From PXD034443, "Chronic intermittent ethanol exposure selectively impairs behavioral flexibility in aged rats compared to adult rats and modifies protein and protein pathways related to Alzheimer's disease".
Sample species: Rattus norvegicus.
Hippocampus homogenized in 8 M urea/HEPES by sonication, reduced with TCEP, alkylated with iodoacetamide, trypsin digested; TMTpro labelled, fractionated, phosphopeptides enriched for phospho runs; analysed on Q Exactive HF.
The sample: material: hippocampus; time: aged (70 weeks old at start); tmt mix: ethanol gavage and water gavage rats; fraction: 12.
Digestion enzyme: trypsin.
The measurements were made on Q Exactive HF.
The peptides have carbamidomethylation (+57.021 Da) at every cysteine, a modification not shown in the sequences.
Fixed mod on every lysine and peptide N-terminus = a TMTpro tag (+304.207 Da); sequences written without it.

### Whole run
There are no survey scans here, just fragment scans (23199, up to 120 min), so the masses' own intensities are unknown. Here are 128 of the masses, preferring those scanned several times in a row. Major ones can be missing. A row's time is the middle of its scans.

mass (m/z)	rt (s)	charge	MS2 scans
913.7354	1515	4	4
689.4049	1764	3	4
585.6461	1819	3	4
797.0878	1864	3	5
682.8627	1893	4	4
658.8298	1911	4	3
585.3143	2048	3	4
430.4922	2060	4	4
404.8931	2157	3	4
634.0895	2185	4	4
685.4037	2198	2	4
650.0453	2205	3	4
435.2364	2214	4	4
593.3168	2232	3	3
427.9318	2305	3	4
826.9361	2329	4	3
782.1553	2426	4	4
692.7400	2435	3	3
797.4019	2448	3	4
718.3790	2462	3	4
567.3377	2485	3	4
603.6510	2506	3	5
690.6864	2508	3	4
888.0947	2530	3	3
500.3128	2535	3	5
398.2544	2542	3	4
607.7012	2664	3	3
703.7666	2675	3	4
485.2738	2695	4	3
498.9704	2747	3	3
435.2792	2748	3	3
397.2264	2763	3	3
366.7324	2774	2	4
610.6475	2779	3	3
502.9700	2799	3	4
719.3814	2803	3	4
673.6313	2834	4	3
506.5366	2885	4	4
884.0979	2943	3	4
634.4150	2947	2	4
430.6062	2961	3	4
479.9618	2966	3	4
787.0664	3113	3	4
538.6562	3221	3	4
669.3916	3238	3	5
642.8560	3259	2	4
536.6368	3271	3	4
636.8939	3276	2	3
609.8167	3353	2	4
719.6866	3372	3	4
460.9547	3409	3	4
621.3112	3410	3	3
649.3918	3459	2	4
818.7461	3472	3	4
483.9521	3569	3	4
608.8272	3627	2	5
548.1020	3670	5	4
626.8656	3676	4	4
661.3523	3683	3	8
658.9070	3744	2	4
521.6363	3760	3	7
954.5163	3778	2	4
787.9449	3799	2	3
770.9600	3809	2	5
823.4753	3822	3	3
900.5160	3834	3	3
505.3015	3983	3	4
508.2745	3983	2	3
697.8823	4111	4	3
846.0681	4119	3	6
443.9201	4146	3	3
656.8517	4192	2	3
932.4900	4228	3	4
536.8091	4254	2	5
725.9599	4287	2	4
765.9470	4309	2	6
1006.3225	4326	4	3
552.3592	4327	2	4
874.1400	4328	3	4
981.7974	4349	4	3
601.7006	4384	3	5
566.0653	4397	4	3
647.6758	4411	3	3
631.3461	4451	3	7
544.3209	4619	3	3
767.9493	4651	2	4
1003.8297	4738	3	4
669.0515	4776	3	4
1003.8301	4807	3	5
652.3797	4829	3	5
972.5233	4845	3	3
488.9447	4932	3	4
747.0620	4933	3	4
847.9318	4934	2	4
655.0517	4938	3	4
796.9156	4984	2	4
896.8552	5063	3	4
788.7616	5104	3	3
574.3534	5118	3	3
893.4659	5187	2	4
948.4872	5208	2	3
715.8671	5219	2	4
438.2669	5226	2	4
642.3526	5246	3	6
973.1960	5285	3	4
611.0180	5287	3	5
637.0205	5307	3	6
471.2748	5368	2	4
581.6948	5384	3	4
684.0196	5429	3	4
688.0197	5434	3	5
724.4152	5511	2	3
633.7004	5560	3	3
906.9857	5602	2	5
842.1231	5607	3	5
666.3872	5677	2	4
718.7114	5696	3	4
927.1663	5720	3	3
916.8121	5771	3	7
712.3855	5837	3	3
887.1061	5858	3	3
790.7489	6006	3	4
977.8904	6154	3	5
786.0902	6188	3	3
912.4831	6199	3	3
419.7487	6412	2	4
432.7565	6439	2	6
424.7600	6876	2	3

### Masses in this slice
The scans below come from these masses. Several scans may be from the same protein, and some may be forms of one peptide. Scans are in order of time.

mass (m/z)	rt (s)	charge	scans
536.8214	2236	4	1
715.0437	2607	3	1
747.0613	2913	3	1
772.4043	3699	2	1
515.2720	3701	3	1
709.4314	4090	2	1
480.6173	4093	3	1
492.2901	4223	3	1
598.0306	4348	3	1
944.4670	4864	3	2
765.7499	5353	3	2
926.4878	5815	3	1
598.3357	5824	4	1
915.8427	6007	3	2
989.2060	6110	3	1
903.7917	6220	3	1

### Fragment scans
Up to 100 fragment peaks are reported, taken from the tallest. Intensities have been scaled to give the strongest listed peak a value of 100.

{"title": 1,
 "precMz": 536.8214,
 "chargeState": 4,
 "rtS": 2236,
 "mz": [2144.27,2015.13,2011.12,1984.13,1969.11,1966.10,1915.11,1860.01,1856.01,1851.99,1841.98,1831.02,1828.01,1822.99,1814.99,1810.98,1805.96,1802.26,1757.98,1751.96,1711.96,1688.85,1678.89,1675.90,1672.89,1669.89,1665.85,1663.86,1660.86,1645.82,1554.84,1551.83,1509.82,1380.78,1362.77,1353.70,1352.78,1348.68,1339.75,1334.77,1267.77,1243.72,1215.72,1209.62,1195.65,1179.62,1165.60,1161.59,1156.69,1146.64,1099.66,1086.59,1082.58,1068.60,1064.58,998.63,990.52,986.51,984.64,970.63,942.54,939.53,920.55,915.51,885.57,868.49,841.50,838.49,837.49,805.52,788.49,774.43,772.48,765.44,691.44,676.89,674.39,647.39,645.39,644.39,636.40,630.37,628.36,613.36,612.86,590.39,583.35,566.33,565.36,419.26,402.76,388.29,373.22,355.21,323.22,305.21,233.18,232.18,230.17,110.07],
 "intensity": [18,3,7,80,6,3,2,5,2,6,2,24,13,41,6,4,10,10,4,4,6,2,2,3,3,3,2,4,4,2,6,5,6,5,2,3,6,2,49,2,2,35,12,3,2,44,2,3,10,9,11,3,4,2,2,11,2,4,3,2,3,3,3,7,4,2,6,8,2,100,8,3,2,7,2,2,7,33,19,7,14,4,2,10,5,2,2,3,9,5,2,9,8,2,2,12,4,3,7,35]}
Proposed sequence: NFKPEDPTRK (very strong)
Fragment matches: 805.52 y4, 920.55 y5, 1146.64 y7, 419.26 b1, 566.33 b2, 998.63 b3, 612.86 b5(2+), 1339.75 b6, 590.39 y2-17, 691.44 y3-17, 788.49 y4-17, 970.63 a3, 2144.27 p, 355.21 int. PTR, 774.43 int. KPED, 305.21 intact tag

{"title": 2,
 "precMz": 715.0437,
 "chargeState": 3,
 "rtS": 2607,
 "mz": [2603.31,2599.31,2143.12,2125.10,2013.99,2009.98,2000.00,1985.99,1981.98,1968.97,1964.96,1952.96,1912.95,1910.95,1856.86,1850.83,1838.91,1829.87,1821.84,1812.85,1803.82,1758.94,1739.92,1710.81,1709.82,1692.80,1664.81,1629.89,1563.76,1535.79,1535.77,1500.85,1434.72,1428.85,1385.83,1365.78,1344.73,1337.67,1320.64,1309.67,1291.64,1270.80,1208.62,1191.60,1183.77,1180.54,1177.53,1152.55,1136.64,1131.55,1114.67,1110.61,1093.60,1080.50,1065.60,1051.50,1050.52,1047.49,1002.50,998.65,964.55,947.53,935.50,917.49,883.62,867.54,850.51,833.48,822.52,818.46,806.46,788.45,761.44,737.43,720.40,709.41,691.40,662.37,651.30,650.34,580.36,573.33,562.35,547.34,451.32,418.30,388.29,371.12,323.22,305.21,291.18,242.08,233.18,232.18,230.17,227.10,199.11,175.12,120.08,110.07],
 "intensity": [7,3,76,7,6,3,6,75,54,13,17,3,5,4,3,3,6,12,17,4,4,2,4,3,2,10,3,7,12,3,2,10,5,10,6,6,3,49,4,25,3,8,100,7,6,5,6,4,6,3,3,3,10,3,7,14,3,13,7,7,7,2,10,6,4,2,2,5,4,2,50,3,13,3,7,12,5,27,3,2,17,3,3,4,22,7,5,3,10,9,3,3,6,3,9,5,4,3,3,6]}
Proposed sequence: REFLNEDEPEEK (very strong)
Fragment matches: 451.32 y1, 580.36 y2, 709.41 y3, 806.46 y4, 935.50 y5, 1050.52 y6, 737.43 b3, 850.51 b4, 964.55 b5, 1093.60 b6, 1208.62 b7, 1337.67 b8, 1434.72 b9, 1563.76 b10, 1692.80 b11, 562.35 y2-18, 691.40 y3-18, 788.45 y4-18, 917.49 y5-18, 1535.77 y10-18, 573.33 b2-17, 720.40 b3-17, 833.48 b4-17, 947.53 b5-17, 1191.60 b7-17, 1320.64 b8-17, 822.52 a4, 1065.60 a6, 1309.67 a8, 1664.81 a11, 2143.12 p, 120.08 Imm-F, 305.21 intact tag

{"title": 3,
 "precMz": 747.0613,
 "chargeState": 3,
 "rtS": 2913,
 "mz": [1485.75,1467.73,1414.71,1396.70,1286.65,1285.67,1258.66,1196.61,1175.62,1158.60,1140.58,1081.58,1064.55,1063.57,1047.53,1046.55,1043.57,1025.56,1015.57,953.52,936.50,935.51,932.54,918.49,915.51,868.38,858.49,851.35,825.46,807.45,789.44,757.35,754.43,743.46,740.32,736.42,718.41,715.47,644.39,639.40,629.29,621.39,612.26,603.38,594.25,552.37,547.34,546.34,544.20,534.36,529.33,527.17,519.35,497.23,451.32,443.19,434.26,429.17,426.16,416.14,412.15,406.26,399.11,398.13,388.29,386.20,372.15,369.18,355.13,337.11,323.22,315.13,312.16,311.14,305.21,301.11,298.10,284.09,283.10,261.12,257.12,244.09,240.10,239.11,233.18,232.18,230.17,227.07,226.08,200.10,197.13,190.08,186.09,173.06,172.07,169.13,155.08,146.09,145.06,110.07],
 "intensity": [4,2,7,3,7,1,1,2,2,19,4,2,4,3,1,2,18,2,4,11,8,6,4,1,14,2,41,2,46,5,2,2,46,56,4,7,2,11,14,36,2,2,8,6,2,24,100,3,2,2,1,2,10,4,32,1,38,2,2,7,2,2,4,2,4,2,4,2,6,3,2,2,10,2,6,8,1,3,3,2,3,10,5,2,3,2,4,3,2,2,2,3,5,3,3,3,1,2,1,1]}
Proposed sequence: EIPVDGQDQQADSTK (very strong)
Fragment matches: 451.32 y1, 552.37 y2, 639.40 y3, 754.43 y4, 825.46 y5, 953.52 y6, 1081.58 y7, 1196.61 y8, 434.26 b1, 547.34 b2, 644.39 b3, 743.46 b4, 858.49 b5, 915.51 b6, 1043.57 b7, 1158.60 b8, 1286.65 b9, 1414.71 b10, 1485.75 b11, 534.36 y2-18, 621.39 y3-18, 736.42 y4-18, 807.45 y5-18, 935.51 y6-18, 936.50 y6-17, 1063.57 y7-18, 1064.55 y7-17, 529.33 b2-18, 1025.56 b7-18, 1140.58 b8-18, 1396.70 b10-18, 1467.73 b11-18, 406.26 a1, 519.35 a2, 715.47 a4, 1015.57 a7, 1258.66 a9, 145.06 int. DG-28, 169.13 int. PV-28, 173.06 int. DG, 186.09 int. GQ, 197.13 int. PV, 200.10 int. QA, 244.09 int. QD, 257.12 int. QQ, 301.11 int. DGQ, 312.16 int. PVD, 315.13 int. QAD, 369.18 int. PVDG, 372.15 int. QDQ, 416.14 int. DGQD, 429.17 int. GQDQ, 443.19 int. DQQA, 497.23 int. PVDGQ, 612.26 int. PVDGQD, 305.21 intact tag

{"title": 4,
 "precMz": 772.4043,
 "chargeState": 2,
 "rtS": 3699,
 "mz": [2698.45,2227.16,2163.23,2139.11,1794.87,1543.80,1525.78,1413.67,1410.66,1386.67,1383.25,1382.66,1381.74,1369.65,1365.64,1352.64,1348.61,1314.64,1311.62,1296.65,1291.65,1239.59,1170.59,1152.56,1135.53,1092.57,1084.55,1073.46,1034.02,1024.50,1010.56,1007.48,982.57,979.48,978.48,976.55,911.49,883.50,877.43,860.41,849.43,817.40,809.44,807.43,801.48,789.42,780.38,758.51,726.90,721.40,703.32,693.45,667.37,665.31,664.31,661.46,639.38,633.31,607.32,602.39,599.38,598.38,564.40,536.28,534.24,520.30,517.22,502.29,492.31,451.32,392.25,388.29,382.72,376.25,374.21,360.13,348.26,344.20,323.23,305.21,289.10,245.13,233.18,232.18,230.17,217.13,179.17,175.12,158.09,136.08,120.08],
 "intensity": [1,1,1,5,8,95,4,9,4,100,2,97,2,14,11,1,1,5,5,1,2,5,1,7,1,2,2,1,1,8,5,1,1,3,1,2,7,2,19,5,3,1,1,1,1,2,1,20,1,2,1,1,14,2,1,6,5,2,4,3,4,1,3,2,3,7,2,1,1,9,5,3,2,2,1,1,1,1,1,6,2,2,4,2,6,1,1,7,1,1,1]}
Proposed sequence: SQFPFVCQAR (very strong)
Fragment matches: 175.12 y1, 374.21 y3, 534.24 y4, 633.31 y5, 780.38 y6, 877.43 y7, 1024.50 y8, 1152.56 y9, 392.25 b1, 520.30 b2, 667.37 b3, 911.49 b5, 1010.56 b6, 1170.59 b7, 158.09 y1-17, 517.22 y4-17, 860.41 y7-17, 1007.48 y8-17, 1135.53 y9-17, 502.29 b2-18, 492.31 a2, 639.38 a3, 883.50 a5, 982.57 a6, 1543.80 p, 120.08 Imm-F, 305.21 intact tag

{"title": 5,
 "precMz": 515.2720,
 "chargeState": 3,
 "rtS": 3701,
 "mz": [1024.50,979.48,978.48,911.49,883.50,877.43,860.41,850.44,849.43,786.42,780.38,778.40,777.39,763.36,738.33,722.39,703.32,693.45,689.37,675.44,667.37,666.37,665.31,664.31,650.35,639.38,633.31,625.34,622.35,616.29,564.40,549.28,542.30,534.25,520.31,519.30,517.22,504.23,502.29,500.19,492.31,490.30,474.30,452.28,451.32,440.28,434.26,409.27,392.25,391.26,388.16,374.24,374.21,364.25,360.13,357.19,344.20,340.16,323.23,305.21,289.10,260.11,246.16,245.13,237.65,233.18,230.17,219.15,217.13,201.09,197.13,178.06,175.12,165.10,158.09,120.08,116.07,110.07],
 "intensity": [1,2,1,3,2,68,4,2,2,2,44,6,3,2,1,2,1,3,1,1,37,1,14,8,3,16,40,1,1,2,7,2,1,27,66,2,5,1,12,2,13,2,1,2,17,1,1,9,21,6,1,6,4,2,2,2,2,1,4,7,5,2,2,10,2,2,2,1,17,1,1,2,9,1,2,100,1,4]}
Same neutral mass as scan 4, at another charge and at about the same time. Shared peaks include that scan's b5, y1, y3, y4, y5, y6, y7 and y8.
Proposed sequence: SQFPFVCQAR (very strong)
Fragment matches: 175.12 y1, 246.16 y2, 374.21 y3, 534.25 y4, 633.31 y5, 780.38 y6, 877.43 y7, 1024.50 y8, 392.25 b1, 520.31 b2, 667.37 b3, 911.49 b5, 158.09 y1-17, 357.19 y3-17, 517.22 y4-17, 616.29 y5-17, 763.36 y6-17, 860.41 y7-17, 502.29 b2-18, 650.35 b3-17, 364.25 a1, 492.31 a2, 639.38 a3, 883.50 a5, 217.13 int. FP-28, 245.13 int. FP, 260.11 int. VC, 289.10 int. CQ, 344.20 int. PFV, 360.13 int. CQA, 388.16 int. VCQ, 504.23 int. PFVC, 703.32 int. PFVCQA, 120.08 Imm-F, 305.21 intact tag

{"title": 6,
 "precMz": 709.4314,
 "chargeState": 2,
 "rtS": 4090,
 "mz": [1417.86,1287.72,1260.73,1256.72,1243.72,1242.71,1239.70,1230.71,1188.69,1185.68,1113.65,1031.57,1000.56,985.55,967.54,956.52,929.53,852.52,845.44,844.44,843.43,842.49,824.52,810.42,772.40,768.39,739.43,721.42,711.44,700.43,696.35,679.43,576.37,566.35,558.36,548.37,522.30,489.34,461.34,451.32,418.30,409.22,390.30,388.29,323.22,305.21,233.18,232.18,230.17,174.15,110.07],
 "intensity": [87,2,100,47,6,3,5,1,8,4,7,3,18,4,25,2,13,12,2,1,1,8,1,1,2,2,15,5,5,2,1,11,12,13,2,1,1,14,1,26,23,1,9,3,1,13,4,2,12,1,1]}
Proposed sequence: LASYLDK (very strong)
Fragment matches: 451.32 y1, 566.35 y2, 679.43 y3, 842.49 y4, 929.53 y5, 1000.56 y6, 418.30 b1, 489.34 b2, 576.37 b3, 739.43 b4, 852.52 b5, 967.54 b6, 558.36 b3-18, 721.42 b4-18, 390.30 a1, 461.34 a2, 548.37 a3, 711.44 a4, 824.52 a5, 700.43 p-18(2+), 1417.86 p, 305.21 intact tag

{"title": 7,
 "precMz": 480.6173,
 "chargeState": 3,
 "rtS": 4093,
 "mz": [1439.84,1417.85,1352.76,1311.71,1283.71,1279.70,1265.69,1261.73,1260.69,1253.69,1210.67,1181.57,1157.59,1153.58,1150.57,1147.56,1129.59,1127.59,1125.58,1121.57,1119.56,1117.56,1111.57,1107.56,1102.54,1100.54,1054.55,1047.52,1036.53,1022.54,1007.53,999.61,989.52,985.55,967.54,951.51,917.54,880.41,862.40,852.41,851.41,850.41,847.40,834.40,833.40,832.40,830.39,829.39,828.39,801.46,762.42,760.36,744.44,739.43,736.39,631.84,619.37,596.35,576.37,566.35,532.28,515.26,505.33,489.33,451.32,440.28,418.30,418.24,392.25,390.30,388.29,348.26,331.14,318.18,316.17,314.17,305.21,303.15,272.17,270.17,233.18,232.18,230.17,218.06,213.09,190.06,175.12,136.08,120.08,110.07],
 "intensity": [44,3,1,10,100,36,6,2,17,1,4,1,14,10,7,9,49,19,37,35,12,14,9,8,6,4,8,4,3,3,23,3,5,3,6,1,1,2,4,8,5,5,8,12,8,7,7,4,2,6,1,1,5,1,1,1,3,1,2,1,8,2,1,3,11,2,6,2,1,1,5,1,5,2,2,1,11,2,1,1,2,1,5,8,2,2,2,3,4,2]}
Proposed sequence: LASYLDK, carrying a sodium ion in place of a proton (+21.982 Da) at an undetermined site (weak)
Fragment matches: 451.32 y1, 951.51 y5, 1022.54 y6, 418.30 b1, 489.33 b2, 576.37 b3, 739.43 b4, 989.52 b6, 390.30 a1, 1439.84 p, 136.08 Imm-Y, 305.21 intact tag

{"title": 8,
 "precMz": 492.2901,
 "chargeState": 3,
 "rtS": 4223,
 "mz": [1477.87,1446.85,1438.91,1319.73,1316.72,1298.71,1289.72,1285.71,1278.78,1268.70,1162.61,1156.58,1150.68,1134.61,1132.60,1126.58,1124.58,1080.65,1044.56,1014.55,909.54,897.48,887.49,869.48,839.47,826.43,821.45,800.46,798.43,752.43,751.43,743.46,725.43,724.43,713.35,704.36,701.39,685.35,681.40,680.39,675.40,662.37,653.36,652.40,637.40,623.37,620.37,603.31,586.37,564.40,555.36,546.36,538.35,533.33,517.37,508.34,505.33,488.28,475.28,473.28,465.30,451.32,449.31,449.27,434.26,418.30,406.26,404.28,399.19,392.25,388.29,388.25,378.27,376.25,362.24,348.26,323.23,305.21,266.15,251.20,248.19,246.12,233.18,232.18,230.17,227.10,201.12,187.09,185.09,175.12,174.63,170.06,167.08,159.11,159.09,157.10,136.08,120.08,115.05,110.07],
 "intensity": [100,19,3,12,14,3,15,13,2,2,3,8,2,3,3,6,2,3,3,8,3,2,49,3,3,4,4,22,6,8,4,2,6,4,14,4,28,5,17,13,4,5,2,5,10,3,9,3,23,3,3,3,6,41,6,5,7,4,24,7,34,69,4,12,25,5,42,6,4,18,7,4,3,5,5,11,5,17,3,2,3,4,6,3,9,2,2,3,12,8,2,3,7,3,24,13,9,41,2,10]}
Proposed sequence: EVFASWK (very strong)
Fragment matches: 451.32 y1, 637.40 y2, 724.43 y3, 434.26 b1, 533.33 b2, 680.39 b3, 751.43 b4, 620.37 y2-17, 406.26 a1, 505.33 a2, 652.40 a3, 120.08 Imm-F, 159.09 Imm-W, 305.21 intact tag

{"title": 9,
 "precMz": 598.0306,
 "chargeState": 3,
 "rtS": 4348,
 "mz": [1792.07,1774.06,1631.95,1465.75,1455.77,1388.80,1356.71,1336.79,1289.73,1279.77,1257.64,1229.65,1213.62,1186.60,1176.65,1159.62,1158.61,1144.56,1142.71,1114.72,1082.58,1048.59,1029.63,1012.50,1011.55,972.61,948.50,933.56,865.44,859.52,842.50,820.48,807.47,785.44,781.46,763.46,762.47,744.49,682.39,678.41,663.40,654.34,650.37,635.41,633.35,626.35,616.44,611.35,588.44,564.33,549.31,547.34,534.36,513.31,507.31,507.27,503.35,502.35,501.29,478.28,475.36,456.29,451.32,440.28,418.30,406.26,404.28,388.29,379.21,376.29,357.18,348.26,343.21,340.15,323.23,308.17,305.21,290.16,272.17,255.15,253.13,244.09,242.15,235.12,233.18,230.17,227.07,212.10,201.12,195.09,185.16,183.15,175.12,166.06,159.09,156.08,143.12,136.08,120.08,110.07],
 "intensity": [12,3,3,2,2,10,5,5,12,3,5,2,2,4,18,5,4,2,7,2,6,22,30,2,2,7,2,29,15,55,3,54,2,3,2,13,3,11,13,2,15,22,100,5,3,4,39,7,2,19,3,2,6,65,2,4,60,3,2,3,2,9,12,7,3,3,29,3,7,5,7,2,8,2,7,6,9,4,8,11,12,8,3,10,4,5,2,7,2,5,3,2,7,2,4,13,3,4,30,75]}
Proposed sequence: VVIQDLGIHGLAPR (very strong)
Fragment matches: 175.12 y1, 272.17 y2, 343.21 y3, 456.29 y4, 513.31 y5, 650.37 y6, 763.46 y7, 820.48 y8, 933.56 y9, 1048.59 y10, 1176.65 y11, 1289.73 y12, 1388.80 y13, 404.28 b1, 503.35 b2, 616.44 b3, 744.49 b4, 859.52 b5, 972.61 b6, 1029.63 b7, 1142.71 b8, 1279.77 b9, 1336.79 b10, 255.15 y2-17, 633.35 y6-17, 1159.62 y11-17, 842.50 b5-17, 376.29 a1, 475.36 a2, 588.44 a3, 1114.72 a8, 1792.07 p, 195.09 int. HG, 242.15 int. IQ, 244.09 int. QD, 308.17 int. GIH, 357.18 int. IQD, 379.21 int. HGLA, 110.07 Imm-H, 305.21 intact tag

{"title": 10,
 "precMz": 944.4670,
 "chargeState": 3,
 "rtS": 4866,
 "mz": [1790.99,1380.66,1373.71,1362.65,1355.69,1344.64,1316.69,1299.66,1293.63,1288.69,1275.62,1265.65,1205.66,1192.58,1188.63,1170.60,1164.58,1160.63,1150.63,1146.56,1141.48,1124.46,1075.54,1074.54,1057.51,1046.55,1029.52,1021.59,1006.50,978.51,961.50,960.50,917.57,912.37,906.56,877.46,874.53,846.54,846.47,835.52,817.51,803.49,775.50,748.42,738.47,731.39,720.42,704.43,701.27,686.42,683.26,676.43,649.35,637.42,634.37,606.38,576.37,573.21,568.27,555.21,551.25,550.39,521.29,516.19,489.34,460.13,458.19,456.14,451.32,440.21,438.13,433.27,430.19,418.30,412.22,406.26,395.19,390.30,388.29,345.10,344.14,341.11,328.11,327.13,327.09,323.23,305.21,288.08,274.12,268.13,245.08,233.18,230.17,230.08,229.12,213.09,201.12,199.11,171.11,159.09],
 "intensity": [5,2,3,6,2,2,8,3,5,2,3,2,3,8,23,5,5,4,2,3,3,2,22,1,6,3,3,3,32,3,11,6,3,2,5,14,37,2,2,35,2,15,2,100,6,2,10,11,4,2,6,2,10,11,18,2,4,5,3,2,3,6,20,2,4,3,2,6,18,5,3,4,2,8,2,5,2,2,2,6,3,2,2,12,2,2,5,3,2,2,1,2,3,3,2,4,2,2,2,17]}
Proposed sequence: QTDVEEWTSWDEDAPTSVK (very strong)
Fragment matches: 451.32 y1, 550.39 y2, 637.42 y3, 738.47 y4, 835.52 y5, 906.56 y6, 1021.59 y7, 1150.63 y8, 1265.65 y9, 433.27 b1, 649.35 b3, 748.42 b4, 877.46 b5, 1006.50 b6, 1192.58 b7, 1293.63 b8, 1380.66 b9, 817.51 y5-18, 731.39 b4-17, 1275.62 b8-18, 1362.65 b9-18, 720.42 a4, 978.51 a6, 1164.58 a7, 171.11 int. PT-28, 199.11 int. PT, 201.12 int. VE-28, 229.12 int. VE, 245.08 int. DE, 274.12 int. SW, 344.14 int. DVE, 159.09 Imm-W, 305.21 intact tag

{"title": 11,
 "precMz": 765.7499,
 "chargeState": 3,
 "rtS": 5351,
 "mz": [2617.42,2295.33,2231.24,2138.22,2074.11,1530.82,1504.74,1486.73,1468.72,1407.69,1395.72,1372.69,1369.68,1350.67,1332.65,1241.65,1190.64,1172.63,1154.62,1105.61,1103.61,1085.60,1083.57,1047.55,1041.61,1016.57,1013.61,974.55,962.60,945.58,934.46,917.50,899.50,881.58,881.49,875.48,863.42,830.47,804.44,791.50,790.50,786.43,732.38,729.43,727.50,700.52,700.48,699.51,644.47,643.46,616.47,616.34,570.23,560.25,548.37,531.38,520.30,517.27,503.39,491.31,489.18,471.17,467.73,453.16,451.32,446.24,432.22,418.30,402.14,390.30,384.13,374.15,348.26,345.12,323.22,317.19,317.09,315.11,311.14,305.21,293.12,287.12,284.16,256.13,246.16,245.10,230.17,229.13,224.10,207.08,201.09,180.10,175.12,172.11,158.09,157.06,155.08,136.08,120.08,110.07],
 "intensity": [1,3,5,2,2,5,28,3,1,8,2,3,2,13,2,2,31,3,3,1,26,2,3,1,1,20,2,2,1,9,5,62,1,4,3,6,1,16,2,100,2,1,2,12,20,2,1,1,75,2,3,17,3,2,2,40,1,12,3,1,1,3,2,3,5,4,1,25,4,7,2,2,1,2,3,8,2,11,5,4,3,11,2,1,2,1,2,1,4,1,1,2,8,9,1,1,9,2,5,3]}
Proposed sequence: IILM[+15.9949]PGCSSVSTLVAEAAR (very strong)
Fragment matches: 175.12 y1, 246.16 y2, 317.19 y3, 446.24 y4, 517.27 y5, 616.34 y6, 729.43 y7, 830.47 y8, 917.50 y9, 1016.57 y10, 1103.61 y11, 1190.64 y12, 1350.67 y13, 1407.69 y14, 1504.74 y15, 418.30 b1, 531.38 b2, 644.47 b3, 791.50 b4, 945.58 b6, 1105.61 b7, 158.09 y1-17, 229.13 y2-17, 899.50 y9-18, 1085.60 y11-18, 1172.63 y12-18, 1332.65 y13-18, 1486.73 y15-18, 727.50 b4-64, 881.58 b6-64, 1041.61 b7-64, 390.30 a1, 503.39 a2, 616.47 a3, 155.08 int. PG, 201.09 int. AE, 245.10 int. M[+15.9949]P, 315.11 int. PGC, 402.14 int. PGCS, 489.18 int. PGCSS, 305.21 intact tag

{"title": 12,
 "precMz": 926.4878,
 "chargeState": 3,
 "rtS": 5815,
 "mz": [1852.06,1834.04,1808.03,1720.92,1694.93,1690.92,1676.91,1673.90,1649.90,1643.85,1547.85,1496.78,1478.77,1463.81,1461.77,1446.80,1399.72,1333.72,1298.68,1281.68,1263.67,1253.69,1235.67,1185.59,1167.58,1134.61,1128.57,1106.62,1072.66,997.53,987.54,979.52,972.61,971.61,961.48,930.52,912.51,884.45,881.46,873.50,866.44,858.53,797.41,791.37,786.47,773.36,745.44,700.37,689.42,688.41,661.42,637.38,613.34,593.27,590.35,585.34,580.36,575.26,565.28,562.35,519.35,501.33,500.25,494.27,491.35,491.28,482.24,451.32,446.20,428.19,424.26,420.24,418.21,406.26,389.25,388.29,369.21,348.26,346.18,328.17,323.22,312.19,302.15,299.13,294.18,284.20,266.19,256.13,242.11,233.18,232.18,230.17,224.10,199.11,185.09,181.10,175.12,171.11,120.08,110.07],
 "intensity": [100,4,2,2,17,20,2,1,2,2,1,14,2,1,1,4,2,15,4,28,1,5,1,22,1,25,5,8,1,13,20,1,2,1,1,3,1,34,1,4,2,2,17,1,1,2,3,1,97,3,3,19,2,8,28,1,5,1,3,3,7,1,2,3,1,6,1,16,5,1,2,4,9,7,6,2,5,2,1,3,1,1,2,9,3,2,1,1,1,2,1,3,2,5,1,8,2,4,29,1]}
Proposed sequence: DAVVPSGGFFPTIGMLSCGEK (very strong)
Fragment matches: 451.32 y1, 580.36 y2, 637.38 y3, 797.41 y4, 884.45 y5, 997.53 y6, 1128.57 y7, 1185.59 y8, 1298.68 y9, 1399.72 y10, 700.37 y10(2+), 1496.78 y11, 1643.85 y12, 420.24 b1, 491.28 b2, 590.35 b3, 689.42 b4, 786.47 b5, 873.50 b6, 930.52 b7, 987.54 b8, 1134.61 b9, 1281.68 b10, 1649.90 b14, 866.44 y5-18, 979.52 y6-18, 1167.58 y8-18, 1478.77 y11-18, 912.51 b7-18, 1263.67 b10-18, 1461.77 b12-18, 562.35 a3, 661.42 a4, 1106.62 a9, 1253.69 a10, 171.11 int. AV, 181.10 int. PT-18, 185.09 int. PS, 199.11 int. PT, 224.10 int. PSG-18, 242.11 int. PSG, 294.18 int. PTI-18, 299.13 int. PSGG, 302.15 int. IGM, 312.19 int. PTI, 328.17 int. FPT-18, 346.18 int. FPT, 369.21 int. PTIG, 446.20 int. PSGGF, 500.25 int. PTIGM, 593.27 int. PSGGFF, 613.34 int. PTIGML, 120.08 Imm-F

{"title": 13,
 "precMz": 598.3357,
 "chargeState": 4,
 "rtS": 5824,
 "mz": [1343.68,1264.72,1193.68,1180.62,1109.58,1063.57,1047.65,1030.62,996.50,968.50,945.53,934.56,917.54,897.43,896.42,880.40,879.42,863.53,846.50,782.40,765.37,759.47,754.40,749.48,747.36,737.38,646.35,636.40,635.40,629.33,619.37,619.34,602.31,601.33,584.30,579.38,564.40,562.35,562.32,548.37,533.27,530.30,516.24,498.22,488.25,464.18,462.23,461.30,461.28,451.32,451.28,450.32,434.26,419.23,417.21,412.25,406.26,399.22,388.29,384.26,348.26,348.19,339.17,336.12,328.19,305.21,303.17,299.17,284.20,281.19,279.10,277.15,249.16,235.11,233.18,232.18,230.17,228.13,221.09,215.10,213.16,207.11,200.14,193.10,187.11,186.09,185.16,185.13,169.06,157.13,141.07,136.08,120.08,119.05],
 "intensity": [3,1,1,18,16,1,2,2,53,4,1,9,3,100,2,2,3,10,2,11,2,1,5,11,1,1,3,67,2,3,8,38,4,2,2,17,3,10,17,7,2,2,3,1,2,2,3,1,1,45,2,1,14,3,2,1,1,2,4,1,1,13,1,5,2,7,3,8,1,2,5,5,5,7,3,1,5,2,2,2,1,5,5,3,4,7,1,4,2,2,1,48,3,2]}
Proposed sequence: EQGYDVIAYLANIGQK (very strong)
Fragment matches: 451.32 y1, 579.38 y2, 636.40 y3, 749.48 y4, 863.53 y5, 934.56 y6, 1047.65 y7, 434.26 b1, 562.32 b2, 619.34 b3, 782.40 b4, 897.43 b5, 996.50 b6, 1109.58 b7, 1180.62 b8, 1343.68 b9, 562.35 y2-17, 619.37 y3-17, 846.50 y5-17, 917.54 y6-17, 1030.62 y7-17, 1193.68 y8-17, 1264.72 y9-17, 601.33 b3-18, 602.31 b3-17, 765.37 b4-17, 879.42 b5-18, 880.40 b5-17, 406.26 a1, 754.40 a4, 968.50 a6, 157.13 int. IA-28, 185.13 int. IA, 185.16 int. VI-28, 186.09 int. QG, 187.11 int. DV-28, 193.10 int. GY-28, 200.14 int. NI-28, 207.11 int. AY-28, 213.16 int. VI, 215.10 int. DV, 221.09 int. GY, 228.13 int. NI, 235.11 int. AY, 249.16 int. YL-28, 277.15 int. YL, 279.10 int. YD, 284.20 int. VIA, 299.17 int. LAN, 328.19 int. DVI, 336.12 int. GYD, 348.19 int. IAY, 399.22 int. DVIA, 412.25 int. LANI, 419.23 int. AYLA, 461.28 int. IAYL, 462.23 int. YLAN, 464.18 int. QGYD, 136.08 Imm-Y, 305.21 intact tag

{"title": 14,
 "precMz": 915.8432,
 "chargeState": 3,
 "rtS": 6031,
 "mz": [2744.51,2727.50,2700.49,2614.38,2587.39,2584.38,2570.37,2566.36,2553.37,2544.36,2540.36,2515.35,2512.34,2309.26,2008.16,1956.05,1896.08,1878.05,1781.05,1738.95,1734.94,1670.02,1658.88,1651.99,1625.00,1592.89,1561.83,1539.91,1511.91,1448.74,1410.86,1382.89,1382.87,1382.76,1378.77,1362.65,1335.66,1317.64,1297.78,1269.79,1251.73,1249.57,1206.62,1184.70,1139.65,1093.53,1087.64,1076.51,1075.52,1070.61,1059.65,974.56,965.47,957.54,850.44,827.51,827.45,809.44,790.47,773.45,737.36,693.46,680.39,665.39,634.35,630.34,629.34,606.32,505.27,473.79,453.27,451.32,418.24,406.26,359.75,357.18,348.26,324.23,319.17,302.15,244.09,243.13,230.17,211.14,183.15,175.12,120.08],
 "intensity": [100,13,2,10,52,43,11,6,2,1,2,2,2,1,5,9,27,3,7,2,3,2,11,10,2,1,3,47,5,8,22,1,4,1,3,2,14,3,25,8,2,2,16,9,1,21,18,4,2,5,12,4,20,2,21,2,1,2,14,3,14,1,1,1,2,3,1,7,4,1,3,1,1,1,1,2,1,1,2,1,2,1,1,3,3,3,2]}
Proposed sequence: TLRDPSLPLLELQDIMTSVSGR (very strong)
Fragment matches: 175.12 y1, 319.17 y3, 418.24 y4, 505.27 y5, 606.32 y6, 737.36 y7, 850.44 y8, 965.47 y9, 1093.53 y10, 1206.62 y11, 1335.66 y12, 1448.74 y13, 1561.83 y14, 1658.88 y15, 1956.05 y18, 406.26 b1, 790.47 b4, 974.56 b6, 1087.64 b7, 1184.70 b8, 1297.78 b9, 1410.86 b10, 1539.91 b11, 1781.05 b13, 1896.08 b14, 1070.61 b16(2+), 302.15 y3-17, 1075.52 y10-18, 1076.51 y10-17, 1317.64 y12-18, 773.45 b4-17, 957.54 b6-17, 1878.05 b14-18, 1059.65 a7, 1269.79 a9, 1382.87 a10, 1511.91 a11, 183.15 int. LP-28, 211.14 int. LP, 243.13 int. LE, 244.09 int. QD, 324.23 int. LPL, 357.18 int. LQD, 453.27 int. PLLE

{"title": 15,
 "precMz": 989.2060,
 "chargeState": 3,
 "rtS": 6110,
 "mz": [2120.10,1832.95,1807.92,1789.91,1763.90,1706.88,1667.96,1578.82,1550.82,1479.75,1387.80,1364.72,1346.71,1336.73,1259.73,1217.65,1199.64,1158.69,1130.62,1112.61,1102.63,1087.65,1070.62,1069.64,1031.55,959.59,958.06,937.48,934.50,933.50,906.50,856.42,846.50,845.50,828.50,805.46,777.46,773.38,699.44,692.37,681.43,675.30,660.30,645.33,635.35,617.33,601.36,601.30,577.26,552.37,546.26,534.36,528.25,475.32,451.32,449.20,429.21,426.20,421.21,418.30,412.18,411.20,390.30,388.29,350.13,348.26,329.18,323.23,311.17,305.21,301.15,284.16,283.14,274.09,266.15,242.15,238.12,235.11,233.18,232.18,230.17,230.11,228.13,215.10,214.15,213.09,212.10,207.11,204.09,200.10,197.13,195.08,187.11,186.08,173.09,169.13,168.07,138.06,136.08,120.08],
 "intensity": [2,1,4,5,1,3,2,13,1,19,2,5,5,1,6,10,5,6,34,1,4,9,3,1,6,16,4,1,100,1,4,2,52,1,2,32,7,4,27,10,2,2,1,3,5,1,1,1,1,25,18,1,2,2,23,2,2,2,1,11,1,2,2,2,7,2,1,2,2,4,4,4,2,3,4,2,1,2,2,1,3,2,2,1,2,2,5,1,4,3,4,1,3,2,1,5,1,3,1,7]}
Proposed sequence: IGCGIEPVSFDVQTAQIFFTK (very strong)
Fragment matches: 451.32 y1, 552.37 y2, 699.44 y3, 846.50 y4, 959.59 y5, 1087.65 y6, 1158.69 y7, 1259.73 y8, 1387.80 y9, 418.30 b1, 475.32 b2, 635.35 b3, 692.37 b4, 805.46 b5, 934.50 b6, 1031.55 b7, 1130.62 b8, 1217.65 b9, 1364.72 b10, 1479.75 b11, 1578.82 b12, 1706.88 b13, 1807.92 b14, 2120.10 b17, 534.36 y2-18, 681.43 y3-18, 828.50 y4-18, 1069.64 y6-18, 1070.62 y6-17, 1112.61 b8-18, 1199.64 b9-18, 1346.71 b10-18, 1789.91 b14-18, 390.30 a1, 777.46 a5, 906.50 a6, 1102.63 a8, 1336.73 a10, 1550.82 a12, 169.13 int. PV-28, 173.09 int. TA, 187.11 int. VS, 197.13 int. PV, 200.10 int. AQ, 207.11 int. SF-28, 212.10 int. QT-18, 214.15 int. QI-28, 215.10 int. DV, 228.13 int. VQ, 230.11 int. QT, 235.11 int. SF, 242.15 int. QI, 266.15 int. PVS-18, 283.14 int. QTA-18, 284.16 int. PVS, 301.15 int. QTA, 311.17 int. VQT-18, 329.18 int. VQT, 350.13 int. SFD, 429.21 int. QTAQ, 449.20 int. VSFD, 546.26 int. PVSFD, 645.33 int. PVSFDV, 120.08 Imm-F, 305.21 intact tag

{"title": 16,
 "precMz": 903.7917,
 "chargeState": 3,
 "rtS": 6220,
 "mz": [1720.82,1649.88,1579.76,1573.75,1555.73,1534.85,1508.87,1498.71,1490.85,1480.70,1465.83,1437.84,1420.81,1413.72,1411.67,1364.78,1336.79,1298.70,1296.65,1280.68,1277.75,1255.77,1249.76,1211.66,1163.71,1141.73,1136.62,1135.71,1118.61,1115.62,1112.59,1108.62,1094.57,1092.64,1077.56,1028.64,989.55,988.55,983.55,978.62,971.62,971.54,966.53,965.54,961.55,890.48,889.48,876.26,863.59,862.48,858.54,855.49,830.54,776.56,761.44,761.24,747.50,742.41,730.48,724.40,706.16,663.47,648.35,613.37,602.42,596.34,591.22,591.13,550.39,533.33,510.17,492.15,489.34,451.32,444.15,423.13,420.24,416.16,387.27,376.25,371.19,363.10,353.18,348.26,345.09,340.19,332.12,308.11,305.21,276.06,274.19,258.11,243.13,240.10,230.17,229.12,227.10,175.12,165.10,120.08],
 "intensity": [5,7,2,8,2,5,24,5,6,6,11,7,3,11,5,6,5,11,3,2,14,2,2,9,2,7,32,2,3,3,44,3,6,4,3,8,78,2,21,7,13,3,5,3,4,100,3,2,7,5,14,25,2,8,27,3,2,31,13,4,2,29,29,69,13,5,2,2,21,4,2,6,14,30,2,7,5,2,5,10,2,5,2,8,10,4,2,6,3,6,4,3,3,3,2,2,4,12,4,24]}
Proposed sequence: DLDLEVFCDSVEQLEPELVR (very strong)
Fragment matches: 175.12 y1, 274.19 y2, 387.27 y3, 613.37 y5, 742.41 y6, 855.49 y7, 983.55 y8, 1112.59 y9, 1211.66 y10, 1298.70 y11, 1413.72 y12, 1573.75 y13, 1720.82 y14, 420.24 b1, 533.33 b2, 648.35 b3, 761.44 b4, 890.48 b5, 989.55 b6, 1136.62 b7, 1296.65 b8, 1411.67 b9, 1498.71 b10, 596.34 y5-17, 724.40 y6-18, 965.54 y8-18, 966.53 y8-17, 1280.68 y11-18, 1555.73 y13-18, 971.54 b6-18, 1118.61 b7-18, 1480.70 b10-18, 1579.76 b11-18, 862.48 a5, 961.55 a6, 1108.62 a7, 227.10 int. EP, 229.12 int. LD, 240.10 int. EQ-18, 243.13 int. LE, 258.11 int. EQ, 276.06 int. CD, 308.11 int. FC, 340.19 int. LEP, 345.09 int. CDS-18, 353.18 int. EQL-18, 363.10 int. CDS, 371.19 int. EQL, 423.13 int. FCD, 510.17 int. FCDS, 120.08 Imm-F, 305.21 intact tag

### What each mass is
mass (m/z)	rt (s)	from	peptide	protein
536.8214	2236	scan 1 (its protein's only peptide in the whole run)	NFKPEDPTRK	Dnm3 (rests on one peptide)
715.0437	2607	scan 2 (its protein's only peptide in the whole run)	REFLNEDEPEEK	Cdk19 (rests on one peptide)
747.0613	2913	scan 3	EIPVDGQDQQADSTK	Rasal2
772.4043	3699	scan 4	SQFPFVCQAR	Gabbr1
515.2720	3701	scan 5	SQFPFVCQAR	Gabbr1
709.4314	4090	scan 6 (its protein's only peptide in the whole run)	LASYLDK	Krt18 (or a close relative) (rests on one peptide)
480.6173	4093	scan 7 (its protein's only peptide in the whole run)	LASYLDK and a sodium ion in place of a proton (+21.982 Da), position not fixed by the fragments (only a guess)	Krt18 (or a close relative), if the peptide is right (rests on one peptide)
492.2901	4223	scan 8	EVFASWK	Rasal2
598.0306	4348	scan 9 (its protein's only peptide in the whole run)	VVIQDLGIHGLAPR	Dchs1 (rests on one peptide)
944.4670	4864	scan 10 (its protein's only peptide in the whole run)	QTDVEEWTSWDEDAPTSVK	Ebag9 (rests on one peptide)
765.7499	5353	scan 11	IILM[+15.9949]PGCSSVSTLVAEAAR	Gabbr1
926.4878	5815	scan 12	DAVVPSGGFFPTIGMLSCGEK	Spryd3
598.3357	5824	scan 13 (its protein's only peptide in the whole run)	EQGYDVIAYLANIGQK	Ass1 (rests on one peptide)
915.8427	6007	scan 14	TLRDPSLPLLELQDIMTSVSGR	Acaca
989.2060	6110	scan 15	IGCGIEPVSFDVQTAQIFFTK	Spryd3
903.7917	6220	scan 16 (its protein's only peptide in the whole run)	DLDLEVFCDSVEQLEPELVR	Acbd4 (rests on one peptide)

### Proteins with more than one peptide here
- Scans 3 and 8: 2 peptides of RAS protein activator like 2 (Rasal2, A0A8I6ABU3). These scans cover residues 110-124 and 598-604 of its 1332 residues.
- Scans 4, 5 and 11: 2 peptides of Gamma-aminobutyric acid type B receptor subunit 1 (Gabbr1, Q9Z0U4). These scans cover residues 239-257 and 656-665 of its 960 residues.
- Scans 12 and 15: 2 peptides of SPRY domain containing 3 (Spryd3, F1M7P8). These scans cover residues 145-165 and 412-432 of its 442 residues.